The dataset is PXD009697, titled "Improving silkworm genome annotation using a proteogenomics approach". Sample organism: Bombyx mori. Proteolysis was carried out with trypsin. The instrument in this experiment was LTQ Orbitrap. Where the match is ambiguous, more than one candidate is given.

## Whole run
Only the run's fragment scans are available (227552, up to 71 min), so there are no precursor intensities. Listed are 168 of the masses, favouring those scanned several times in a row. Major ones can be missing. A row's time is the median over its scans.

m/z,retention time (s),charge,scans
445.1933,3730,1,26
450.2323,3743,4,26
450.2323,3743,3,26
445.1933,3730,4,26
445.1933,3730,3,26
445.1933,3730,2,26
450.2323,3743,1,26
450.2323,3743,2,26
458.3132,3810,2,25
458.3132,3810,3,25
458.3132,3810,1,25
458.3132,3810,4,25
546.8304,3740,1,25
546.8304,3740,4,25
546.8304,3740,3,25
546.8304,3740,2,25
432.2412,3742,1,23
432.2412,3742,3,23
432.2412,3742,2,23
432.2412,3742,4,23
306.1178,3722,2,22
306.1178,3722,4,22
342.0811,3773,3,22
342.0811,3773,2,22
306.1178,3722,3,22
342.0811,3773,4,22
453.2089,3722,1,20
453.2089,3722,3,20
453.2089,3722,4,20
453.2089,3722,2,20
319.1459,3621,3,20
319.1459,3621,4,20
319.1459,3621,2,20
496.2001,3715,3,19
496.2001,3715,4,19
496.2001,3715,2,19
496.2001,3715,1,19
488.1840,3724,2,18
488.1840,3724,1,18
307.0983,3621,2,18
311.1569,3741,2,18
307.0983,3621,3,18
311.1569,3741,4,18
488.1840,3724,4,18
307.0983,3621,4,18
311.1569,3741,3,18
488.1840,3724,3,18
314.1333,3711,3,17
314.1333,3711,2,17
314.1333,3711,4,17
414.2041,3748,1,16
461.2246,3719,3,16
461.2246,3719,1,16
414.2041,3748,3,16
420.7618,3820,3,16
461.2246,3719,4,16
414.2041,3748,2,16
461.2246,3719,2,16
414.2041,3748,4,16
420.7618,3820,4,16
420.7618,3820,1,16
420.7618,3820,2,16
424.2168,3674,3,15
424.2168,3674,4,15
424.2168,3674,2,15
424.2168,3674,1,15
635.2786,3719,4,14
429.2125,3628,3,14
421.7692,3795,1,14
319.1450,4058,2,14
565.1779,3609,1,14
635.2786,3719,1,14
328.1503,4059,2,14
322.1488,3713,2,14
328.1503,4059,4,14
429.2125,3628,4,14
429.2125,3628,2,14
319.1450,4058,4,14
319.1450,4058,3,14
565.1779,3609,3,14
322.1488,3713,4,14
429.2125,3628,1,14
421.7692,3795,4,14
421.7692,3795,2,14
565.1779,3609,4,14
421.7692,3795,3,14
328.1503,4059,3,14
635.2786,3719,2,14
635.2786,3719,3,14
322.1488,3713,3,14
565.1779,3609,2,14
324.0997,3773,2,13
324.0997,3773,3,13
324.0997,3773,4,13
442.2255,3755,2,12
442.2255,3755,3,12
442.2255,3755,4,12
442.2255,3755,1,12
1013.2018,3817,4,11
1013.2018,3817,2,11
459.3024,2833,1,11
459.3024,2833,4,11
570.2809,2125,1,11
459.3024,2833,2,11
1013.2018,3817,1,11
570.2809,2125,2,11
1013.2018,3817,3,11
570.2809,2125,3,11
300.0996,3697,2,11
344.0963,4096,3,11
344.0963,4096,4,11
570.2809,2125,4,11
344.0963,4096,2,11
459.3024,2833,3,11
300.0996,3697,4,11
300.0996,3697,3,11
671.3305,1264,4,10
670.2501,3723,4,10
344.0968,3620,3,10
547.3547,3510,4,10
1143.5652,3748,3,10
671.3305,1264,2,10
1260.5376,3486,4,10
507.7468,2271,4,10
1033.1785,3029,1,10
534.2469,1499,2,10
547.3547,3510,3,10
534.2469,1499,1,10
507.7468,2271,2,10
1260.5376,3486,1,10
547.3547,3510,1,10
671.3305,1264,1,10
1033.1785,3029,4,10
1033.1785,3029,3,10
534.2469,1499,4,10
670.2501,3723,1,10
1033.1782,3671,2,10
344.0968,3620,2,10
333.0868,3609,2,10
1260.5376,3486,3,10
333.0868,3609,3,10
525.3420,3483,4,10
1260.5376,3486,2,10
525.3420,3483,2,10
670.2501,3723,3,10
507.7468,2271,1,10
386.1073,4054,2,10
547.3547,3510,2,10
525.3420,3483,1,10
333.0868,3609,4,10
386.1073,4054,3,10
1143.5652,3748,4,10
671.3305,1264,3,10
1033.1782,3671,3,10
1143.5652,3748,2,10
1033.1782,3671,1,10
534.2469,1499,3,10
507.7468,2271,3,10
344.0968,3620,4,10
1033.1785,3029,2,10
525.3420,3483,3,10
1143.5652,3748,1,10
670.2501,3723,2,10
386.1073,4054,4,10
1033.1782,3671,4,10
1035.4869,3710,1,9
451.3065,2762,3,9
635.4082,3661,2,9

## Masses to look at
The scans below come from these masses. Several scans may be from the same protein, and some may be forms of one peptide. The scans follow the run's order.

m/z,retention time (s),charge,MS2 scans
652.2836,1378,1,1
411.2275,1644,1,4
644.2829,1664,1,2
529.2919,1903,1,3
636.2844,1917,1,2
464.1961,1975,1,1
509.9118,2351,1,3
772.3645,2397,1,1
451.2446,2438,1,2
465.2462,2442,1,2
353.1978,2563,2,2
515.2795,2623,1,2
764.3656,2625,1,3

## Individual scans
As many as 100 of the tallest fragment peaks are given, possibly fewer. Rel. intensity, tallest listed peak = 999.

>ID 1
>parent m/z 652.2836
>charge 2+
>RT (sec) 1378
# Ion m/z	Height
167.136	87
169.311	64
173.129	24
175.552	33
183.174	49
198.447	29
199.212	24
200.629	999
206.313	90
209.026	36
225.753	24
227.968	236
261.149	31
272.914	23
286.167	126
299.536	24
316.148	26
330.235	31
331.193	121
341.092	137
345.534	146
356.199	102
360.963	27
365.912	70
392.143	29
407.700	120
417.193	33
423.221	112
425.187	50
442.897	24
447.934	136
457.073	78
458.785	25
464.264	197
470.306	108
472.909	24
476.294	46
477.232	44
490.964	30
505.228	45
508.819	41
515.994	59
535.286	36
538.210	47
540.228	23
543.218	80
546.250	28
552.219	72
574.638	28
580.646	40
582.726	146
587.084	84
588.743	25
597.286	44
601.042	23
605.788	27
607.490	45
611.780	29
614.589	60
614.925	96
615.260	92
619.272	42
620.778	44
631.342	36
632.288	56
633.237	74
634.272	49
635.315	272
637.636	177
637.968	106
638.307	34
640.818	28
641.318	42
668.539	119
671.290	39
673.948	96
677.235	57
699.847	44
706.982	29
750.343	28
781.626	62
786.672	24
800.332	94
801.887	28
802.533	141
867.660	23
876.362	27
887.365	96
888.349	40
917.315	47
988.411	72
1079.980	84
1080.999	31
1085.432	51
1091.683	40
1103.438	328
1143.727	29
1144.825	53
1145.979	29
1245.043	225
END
Labelled peaks: 173.13 -> a2+, 316.15 -> b3+, 417.19 -> b4+, 425.19 -> y3+, 543.22 -> y9-H2O++, 552.22 -> y9++, 615.26 -> b6-H2O+, 671.29 -> y5+, 800.33 -> y6+, 887.37 -> y7+, 988.41 -> y8+, 1085.43 -> y9-H2O+, 1103.44 -> y9+
Best hit: TVDTSEM[Oxidation]VMM[Oxidation]K
Match confidence: 45%
Other possibilities: TVDTSEM[Oxidation]VM[Oxidation]MK (prob. 40%); something else (prob. 15%)

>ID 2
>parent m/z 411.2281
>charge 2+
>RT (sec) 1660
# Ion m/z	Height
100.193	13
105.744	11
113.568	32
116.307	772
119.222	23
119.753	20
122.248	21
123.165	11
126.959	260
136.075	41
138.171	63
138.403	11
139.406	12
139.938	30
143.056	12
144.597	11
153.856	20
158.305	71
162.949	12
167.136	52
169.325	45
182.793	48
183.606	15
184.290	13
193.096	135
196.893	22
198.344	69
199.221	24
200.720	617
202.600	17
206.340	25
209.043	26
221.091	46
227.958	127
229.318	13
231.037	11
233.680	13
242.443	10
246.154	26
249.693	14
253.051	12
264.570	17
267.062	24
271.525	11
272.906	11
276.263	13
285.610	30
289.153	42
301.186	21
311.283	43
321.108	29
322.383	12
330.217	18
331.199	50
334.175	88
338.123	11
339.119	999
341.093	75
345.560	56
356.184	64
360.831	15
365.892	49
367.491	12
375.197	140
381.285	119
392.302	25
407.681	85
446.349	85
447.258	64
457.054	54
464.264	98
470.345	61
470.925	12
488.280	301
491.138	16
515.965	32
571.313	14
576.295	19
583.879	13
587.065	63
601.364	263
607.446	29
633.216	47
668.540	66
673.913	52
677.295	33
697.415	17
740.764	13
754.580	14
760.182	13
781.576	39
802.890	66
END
Labelled peaks: nothing assigned
Best hit: no confident match

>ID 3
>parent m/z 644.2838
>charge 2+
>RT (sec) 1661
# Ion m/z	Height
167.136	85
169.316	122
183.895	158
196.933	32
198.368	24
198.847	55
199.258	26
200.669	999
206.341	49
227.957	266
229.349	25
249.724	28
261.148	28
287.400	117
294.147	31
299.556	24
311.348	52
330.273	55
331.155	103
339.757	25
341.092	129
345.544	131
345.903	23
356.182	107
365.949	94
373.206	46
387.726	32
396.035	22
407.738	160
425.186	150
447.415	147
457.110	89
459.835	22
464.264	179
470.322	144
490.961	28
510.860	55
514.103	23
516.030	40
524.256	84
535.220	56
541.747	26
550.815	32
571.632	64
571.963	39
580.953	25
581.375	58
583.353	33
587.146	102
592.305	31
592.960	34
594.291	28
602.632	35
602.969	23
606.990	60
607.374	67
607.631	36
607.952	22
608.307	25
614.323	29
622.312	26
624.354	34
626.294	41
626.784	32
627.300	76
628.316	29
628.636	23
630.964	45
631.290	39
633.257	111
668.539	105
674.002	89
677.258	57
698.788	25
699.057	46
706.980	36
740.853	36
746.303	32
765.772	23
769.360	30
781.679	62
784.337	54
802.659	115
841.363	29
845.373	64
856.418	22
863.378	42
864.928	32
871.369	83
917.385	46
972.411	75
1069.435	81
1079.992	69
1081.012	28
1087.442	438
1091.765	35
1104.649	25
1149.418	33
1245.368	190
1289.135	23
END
Labelled peaks: 294.15 -> y2+, 425.19 -> y3+, 524.26 -> y4+, 535.22 -> y9-H2O++, 746.30 -> b7-H2O+, 784.34 -> y6+, 845.37 -> b8-H2O+, 863.38 -> b8+, 871.37 -> y7+, 972.41 -> y8+, 1069.44 -> y9-H2O+, 1087.44 -> y9+
Best hit: TVDTSEMVMM[Oxidation]K
Match confidence: 95%

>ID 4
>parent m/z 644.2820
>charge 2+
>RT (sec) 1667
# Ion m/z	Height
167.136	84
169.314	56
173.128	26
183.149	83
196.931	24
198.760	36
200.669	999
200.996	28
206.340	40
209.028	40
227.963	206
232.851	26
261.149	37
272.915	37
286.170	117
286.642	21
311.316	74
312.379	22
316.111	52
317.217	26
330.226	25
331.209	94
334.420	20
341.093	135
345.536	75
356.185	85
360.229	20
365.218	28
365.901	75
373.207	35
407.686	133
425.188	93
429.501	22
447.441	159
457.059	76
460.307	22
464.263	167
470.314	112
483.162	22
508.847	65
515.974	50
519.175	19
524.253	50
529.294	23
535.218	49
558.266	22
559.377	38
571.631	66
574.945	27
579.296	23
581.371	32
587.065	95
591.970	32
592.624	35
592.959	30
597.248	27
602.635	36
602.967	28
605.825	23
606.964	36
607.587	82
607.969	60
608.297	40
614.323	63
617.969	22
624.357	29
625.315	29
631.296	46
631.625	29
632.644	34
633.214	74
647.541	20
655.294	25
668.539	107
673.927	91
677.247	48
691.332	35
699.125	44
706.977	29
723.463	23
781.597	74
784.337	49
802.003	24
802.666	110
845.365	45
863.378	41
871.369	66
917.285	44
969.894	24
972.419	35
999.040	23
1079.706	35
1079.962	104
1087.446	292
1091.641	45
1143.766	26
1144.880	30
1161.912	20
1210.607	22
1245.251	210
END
The same precursor as scan 3 and at about the same time. The peaks in common include that scan's b8+, y3+, y4+, y6+, y7+, y8+ and y9+.
Labelled peaks: 173.13 -> a2+, 425.19 -> y3+, 524.25 -> y4+, 535.22 -> y9-H2O++, 655.29 -> y5+, 784.34 -> y6+, 845.37 -> b8-H2O+, 863.38 -> b8+, 871.37 -> y7+, 972.42 -> y8+, 1087.45 -> y9+
Best hit: TVDTSEMVMM[Oxidation]K
Match confidence: 55%
Other possibilities: TVDTSEMVM[Oxidation]MK (prob. 35%)

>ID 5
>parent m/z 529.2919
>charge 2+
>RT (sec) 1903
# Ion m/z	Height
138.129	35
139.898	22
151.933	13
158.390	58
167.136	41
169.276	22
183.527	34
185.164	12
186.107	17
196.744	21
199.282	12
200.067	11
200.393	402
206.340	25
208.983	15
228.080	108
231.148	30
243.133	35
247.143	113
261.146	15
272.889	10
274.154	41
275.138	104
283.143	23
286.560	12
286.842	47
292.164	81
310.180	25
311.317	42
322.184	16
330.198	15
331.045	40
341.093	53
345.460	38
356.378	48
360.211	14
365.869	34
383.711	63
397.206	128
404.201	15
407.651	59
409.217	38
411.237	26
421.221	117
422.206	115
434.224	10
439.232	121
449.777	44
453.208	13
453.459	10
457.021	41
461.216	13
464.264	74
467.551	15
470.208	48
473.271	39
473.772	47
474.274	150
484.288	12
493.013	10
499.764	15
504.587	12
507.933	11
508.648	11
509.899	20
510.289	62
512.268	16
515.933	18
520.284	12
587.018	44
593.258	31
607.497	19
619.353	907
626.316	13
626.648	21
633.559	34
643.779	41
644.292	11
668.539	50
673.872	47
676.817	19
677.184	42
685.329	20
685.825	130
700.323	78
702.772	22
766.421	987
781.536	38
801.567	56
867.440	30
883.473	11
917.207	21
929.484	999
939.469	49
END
Labelled peaks: 274.15 -> b2-H2O+, 275.14 -> b2-NH3+, 292.16 -> b2+, 310.18 -> y5++, 322.18 -> y2+, 383.71 -> y6++, 409.22 -> y3+, 411.24 -> a3+, 421.22 -> b3-H2O+, 422.21 -> b3-NH3+, 439.23 -> b3+, 520.28 -> prec-H2O++, 619.35 -> y5+, 766.42 -> y6+, 883.47 -> b7+, 929.48 -> y7+
Best hit: KYFPLSFR
Match confidence: 95%

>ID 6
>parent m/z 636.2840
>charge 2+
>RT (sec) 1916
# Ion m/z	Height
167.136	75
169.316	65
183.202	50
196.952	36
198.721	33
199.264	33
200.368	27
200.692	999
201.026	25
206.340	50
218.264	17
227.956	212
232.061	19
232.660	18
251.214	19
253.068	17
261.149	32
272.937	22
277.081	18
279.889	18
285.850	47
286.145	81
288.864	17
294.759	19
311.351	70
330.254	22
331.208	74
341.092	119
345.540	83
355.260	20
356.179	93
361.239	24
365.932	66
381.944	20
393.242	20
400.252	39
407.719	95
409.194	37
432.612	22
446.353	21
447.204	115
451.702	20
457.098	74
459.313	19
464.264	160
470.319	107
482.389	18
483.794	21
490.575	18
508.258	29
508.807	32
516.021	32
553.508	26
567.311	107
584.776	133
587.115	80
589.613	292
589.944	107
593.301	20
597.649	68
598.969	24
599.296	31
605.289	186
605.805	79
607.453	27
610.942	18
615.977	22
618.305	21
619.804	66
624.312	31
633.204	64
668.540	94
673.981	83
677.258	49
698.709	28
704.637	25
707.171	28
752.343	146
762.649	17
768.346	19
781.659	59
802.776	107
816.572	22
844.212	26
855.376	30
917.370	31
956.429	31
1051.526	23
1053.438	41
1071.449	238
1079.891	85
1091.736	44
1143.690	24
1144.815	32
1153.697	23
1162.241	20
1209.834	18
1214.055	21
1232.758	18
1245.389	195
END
Compared with scan 3, the neutral mass is about 16.00 Da lighter. Moved by the same mass: scan 3's y3+ to 409.19, y4+ to 508.26, y6+ to 768.35, y7+ to 855.38, y8+ to 956.43.
Labelled peaks: 409.19 -> y3+, 508.26 -> y4+, 768.35 -> y6+, 855.38 -> y7+, 956.43 -> y8+, 1053.44 -> y9-H2O+, 1071.45 -> y9+
Best hit: TVDTSEMVMMK
Match confidence: 90%

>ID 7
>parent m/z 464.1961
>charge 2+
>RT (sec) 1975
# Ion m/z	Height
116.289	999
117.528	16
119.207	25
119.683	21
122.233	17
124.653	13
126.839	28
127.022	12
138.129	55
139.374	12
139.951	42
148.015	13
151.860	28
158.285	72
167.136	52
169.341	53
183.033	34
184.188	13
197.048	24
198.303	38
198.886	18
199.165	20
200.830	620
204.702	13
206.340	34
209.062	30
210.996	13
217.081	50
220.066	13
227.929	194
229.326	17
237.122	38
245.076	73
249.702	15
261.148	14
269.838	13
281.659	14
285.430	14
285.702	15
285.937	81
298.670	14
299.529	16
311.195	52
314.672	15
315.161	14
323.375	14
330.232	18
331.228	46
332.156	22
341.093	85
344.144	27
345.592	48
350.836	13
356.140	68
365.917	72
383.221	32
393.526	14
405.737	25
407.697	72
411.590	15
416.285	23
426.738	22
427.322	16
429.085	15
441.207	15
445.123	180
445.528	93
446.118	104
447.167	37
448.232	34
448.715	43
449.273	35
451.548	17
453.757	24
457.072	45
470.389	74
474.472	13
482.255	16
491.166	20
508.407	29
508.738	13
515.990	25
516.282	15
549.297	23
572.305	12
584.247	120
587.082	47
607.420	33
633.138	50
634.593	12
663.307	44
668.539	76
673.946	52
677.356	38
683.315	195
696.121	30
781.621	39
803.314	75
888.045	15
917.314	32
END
Labelled peaks: 217.08 -> a2+, 245.08 -> b2+, 344.14 -> b3+, 584.25 -> y4+, 683.32 -> y5+
Best hit: DEVDYMR
Match confidence: 50%
Other possibilities: something else (prob. 50%)

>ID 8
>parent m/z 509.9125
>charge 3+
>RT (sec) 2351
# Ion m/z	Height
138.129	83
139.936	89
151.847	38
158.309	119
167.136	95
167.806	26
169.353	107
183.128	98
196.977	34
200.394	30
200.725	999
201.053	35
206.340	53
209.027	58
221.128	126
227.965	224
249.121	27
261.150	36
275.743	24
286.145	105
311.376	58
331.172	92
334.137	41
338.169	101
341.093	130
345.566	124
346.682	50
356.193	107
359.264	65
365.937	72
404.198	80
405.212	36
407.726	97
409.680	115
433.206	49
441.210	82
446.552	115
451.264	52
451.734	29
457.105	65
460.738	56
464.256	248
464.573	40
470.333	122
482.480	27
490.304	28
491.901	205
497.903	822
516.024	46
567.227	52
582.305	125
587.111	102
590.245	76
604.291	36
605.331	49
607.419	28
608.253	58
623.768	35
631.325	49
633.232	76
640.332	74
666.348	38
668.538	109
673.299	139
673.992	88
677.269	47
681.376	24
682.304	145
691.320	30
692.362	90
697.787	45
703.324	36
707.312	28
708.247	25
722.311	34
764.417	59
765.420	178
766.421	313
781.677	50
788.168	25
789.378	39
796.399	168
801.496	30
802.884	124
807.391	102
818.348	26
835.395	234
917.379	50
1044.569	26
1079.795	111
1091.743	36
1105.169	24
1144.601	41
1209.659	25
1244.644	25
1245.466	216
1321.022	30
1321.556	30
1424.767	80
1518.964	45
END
Labelled peaks: 338.17 -> y6-NH3++, 346.68 -> y6++, 359.26 -> y3+, 404.20 -> y7++, 451.73 -> y8-H2O++, 460.74 -> y8++, 490.30 -> y4+, 590.25 -> b5-H2O+, 605.33 -> y5+, 608.25 -> b5+, 640.33 -> y11-H2O++, 692.36 -> y6+, 703.32 -> b6-H2O+, 789.38 -> y7-H2O+, 807.39 -> y7+, 818.35 -> b7-H2O+
Best hit: DDLTYLDSDMLVK
Match confidence: 90%

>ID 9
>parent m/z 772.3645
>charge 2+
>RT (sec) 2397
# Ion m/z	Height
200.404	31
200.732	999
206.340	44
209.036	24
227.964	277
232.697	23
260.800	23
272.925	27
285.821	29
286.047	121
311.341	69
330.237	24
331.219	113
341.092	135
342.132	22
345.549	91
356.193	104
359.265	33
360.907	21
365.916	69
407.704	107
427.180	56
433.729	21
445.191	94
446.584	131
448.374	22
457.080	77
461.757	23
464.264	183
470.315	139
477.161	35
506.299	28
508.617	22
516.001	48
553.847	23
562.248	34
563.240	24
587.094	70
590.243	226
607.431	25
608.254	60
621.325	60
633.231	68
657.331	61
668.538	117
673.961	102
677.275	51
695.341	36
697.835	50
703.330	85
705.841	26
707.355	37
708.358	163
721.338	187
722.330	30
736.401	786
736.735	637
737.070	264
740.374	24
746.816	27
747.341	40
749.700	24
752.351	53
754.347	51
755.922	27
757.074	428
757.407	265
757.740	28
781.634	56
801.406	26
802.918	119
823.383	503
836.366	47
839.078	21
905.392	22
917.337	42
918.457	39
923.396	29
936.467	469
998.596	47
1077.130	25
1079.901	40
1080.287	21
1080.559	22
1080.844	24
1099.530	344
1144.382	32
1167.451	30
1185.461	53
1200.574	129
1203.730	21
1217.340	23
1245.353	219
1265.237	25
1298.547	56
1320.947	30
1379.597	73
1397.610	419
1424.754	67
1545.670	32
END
Relative to scan 8, the neutral mass is about 16.00 Da heavier. Recurring here: scan 8's b5+ and y3+. Shifted by that mass: scan 8's y4+ to 506.30, y5+ to 621.33, y6+ to 708.36, y7+ to 823.38.
Labelled peaks: 359.27 -> y3+, 427.18 -> b4-H2O+, 445.19 -> b4+, 506.30 -> y4+, 590.24 -> b5-H2O+, 608.25 -> b5+, 621.33 -> y5+, 657.33 -> y11++, 703.33 -> b6-H2O+, 705.84 -> y12-H2O++, 708.36 -> y6+, 721.34 -> b6+, 823.38 -> y7+, 836.37 -> b7+, 905.39 -> b8-H2O+, 918.46 -> y8-H2O+, 923.40 -> b8+, 936.47 -> y8+, 1099.53 -> y9+, 1167.45 -> b10-H2O+, 1185.46 -> b10+, 1200.57 -> y10+, 1298.55 -> b11+, 1379.60 -> b12-H2O+, 1397.61 -> b12+
Best hit: DDLTYLDSDM[Oxidation]LVK
Match confidence: 99%

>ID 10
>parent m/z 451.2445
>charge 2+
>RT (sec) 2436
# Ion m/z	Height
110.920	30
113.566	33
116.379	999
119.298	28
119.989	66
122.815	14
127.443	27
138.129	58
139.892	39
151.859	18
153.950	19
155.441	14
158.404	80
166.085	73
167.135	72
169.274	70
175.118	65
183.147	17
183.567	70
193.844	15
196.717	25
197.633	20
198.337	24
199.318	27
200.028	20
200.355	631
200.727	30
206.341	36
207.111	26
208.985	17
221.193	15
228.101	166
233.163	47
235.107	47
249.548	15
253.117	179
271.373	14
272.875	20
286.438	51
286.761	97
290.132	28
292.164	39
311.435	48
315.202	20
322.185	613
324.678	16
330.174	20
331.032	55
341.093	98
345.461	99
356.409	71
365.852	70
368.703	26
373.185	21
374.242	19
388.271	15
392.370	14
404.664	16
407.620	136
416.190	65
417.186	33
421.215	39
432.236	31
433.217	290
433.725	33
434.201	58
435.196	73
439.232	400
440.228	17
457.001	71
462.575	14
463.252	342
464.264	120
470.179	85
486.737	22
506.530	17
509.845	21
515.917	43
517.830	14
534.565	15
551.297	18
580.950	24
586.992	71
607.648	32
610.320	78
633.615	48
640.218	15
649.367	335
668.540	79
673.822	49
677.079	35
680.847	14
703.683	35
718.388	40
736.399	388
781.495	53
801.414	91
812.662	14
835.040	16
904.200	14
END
Relative to scan 5, this peptide measures about 156.09 Da lighter. Shared peaks include scan 5's b2+ and b3+. Shifted by that mass: scan 5's y2+ to 166.09 (y1+ here), y3+ to 253.12 (y2+ here), y5+ to 463.25 (y4+ here), y6+ to 610.32 (y5+ here).
Labelled peaks: 166.09 -> y1+, 235.11 -> y2-H2O+, 253.12 -> y2+, 292.16 -> b2+, 368.70 -> b6++, 439.23 -> b3+, 463.25 -> y4+, 610.32 -> y5+, 649.37 -> b5+, 718.39 -> b6-H2O+, 736.40 -> b6+
Best hit: KYFPLSF
Match confidence: 60%
Other possibilities: something else (prob. 40%)

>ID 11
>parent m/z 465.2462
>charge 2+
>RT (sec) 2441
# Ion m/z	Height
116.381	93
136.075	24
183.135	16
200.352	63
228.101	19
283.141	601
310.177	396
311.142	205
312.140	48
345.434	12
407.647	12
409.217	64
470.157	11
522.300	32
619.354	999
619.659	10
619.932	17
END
Compared with scan 5, the neutral mass is about 128.09 Da lighter. Shared peaks include that scan's y3+, y5+ and y5++. Shifted by that mass: scan 5's b3+ to 311.14 (b2+ here).
Labelled peaks: 136.08 -> Y immonium, 283.14 -> a2+, 310.18 -> y5++, 311.14 -> b2+, 409.22 -> y3+, 522.30 -> y4+, 619.35 -> y5+
Best hit: YFPLSFR
Match confidence: 90%

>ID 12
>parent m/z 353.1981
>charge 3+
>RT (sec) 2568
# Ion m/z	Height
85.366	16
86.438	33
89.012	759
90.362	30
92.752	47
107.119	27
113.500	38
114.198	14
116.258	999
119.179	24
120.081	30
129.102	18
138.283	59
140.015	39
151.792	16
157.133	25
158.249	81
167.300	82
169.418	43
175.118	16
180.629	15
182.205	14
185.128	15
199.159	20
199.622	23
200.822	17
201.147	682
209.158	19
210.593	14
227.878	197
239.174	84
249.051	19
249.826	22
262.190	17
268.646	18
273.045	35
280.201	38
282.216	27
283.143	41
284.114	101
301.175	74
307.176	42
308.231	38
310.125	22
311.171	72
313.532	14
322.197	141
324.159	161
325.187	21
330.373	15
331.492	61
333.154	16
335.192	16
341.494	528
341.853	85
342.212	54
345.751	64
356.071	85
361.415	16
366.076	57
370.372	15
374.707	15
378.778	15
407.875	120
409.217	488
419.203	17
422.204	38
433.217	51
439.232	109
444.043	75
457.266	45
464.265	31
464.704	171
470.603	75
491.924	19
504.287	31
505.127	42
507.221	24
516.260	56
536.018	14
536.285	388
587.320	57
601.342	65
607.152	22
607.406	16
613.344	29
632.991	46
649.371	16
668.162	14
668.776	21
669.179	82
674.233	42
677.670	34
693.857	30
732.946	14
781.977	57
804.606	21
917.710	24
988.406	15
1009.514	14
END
Labelled peaks: 120.08 -> F immonium, 175.12 -> y1+, 268.65 -> b4++, 301.18 -> y5-H2O++, 325.19 -> b5++, 374.71 -> y6-H2O++, 409.22 -> y3+, 422.20 -> b3-NH3+, 439.23 -> b3+, 504.29 -> y4-H2O+, 536.29 -> b4+, 601.34 -> y5-H2O+, 649.37 -> b5+
Best hit: KYFPLSFR
Match confidence: 70%
Other possibilities: something else (prob. 30%)

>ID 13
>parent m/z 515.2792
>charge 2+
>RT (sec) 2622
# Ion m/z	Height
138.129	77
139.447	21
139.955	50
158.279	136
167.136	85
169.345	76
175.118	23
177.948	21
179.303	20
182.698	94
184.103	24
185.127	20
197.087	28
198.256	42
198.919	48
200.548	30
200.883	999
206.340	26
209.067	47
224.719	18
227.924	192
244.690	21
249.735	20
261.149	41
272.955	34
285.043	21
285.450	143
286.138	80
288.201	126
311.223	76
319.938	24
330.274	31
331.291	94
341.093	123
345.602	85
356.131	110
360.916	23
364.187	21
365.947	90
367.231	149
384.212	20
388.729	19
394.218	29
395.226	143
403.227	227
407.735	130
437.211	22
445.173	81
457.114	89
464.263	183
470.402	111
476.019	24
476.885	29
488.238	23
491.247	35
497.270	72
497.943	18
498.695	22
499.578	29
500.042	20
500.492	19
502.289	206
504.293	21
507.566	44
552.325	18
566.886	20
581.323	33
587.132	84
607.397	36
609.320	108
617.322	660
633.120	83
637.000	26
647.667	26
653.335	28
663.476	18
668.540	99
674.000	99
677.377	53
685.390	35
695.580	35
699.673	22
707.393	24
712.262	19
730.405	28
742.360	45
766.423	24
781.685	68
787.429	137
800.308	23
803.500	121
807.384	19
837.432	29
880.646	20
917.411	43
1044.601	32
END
Labelled peaks: 175.12 -> y1+, 286.14 -> internal GLD, 288.20 -> y2+, 394.22 -> y7++, 395.23 -> b4-H2O+, 403.23 -> y3+, 609.32 -> b6-H2O+, 617.32 -> y5+, 730.41 -> y6+, 742.36 -> b7+, 787.43 -> y7+, 837.43 -> b8-H2O+
Best hit: ELGLDVDLR
Match confidence: 95%

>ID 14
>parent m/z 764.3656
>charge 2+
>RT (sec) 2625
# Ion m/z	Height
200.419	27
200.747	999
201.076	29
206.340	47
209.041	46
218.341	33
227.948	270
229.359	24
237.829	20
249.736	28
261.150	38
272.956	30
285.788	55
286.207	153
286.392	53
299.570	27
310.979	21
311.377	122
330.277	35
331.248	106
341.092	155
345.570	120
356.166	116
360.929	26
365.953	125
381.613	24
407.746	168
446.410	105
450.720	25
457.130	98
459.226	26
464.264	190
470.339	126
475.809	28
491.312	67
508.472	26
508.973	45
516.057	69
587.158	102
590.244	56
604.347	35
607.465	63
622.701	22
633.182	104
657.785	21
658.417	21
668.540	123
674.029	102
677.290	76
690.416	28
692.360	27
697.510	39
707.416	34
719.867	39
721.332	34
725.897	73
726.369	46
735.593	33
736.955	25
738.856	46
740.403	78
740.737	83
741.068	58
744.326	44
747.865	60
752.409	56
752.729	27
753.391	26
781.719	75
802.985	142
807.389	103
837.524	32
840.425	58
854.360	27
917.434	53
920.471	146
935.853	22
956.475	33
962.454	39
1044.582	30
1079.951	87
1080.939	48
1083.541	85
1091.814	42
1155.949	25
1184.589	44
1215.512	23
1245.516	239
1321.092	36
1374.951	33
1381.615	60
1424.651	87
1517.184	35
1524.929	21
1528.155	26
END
Against scan 9, the neutral mass is about 16.00 Da lighter. Recurring here: scan 9's b6+. Moved by the same mass: that scan's b12+ to 1381.62, y6+ to 692.36, y7+ to 807.39, y8+ to 920.47, y9+ to 1083.54.
Labelled peaks: 590.24 -> b5-H2O+, 692.36 -> y6+, 721.33 -> b6+, 807.39 -> y7+, 920.47 -> y8+, 1083.54 -> y9+, 1184.59 -> y10+, 1381.62 -> b12+
Best hit: DDLTYLDSDMLVK
Match confidence: 80%
Other possibilities: something else (prob. 20%)

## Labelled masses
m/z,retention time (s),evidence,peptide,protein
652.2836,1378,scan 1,TVDTSEM[Oxidation]VMM[Oxidation]K (site uncertain),SP1
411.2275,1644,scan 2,unknown,-
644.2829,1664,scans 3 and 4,TVDTSEMVMM[Oxidation]K,SP1
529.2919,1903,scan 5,KYFPLSFR,Low molecular mass lipoprotein PBMHP-12 (P09335)
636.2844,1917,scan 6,TVDTSEMVMMK,SP1
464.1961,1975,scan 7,DEVDYMR (uncertain),"Phosphoribosylaminoimidazole carboxylase (Q1HQ66), if the peptide is right"
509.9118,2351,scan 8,DDLTYLDSDMLVK,SP1
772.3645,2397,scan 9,DDLTYLDSDM[Oxidation]LVK,SP1
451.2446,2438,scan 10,KYFPLSF (uncertain),"Low molecular mass lipoprotein PBMHP-12 (P09335), if the peptide is right"
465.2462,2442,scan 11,YFPLSFR,Low molecular mass lipoprotein PBMHP-12 (P09335)
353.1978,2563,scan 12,KYFPLSFR (uncertain),"Low molecular mass lipoprotein PBMHP-12 (P09335), if the peptide is right"
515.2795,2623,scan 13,ELGLDVDLR,Phosphoribosylaminoimidazole carboxylase (Q1HQ66)
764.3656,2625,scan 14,DDLTYLDSDMLVK (uncertain),"SP1, if the peptide is right"

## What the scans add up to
- Scans 1, 3, 4, 6, 8 and 9: 2 peptides of Sex-specific storage-protein 1 (SP1, P09179). These scans cover residues 710-733 of its 747 residues. Scan 14 may belong here too.
- Scans 5 and 11: 2 peptides of Low molecular mass lipoprotein PBMHP-12 (P09335). These scans cover residues 98-105 of its 264 residues. Scans 10 and 12 may belong here too.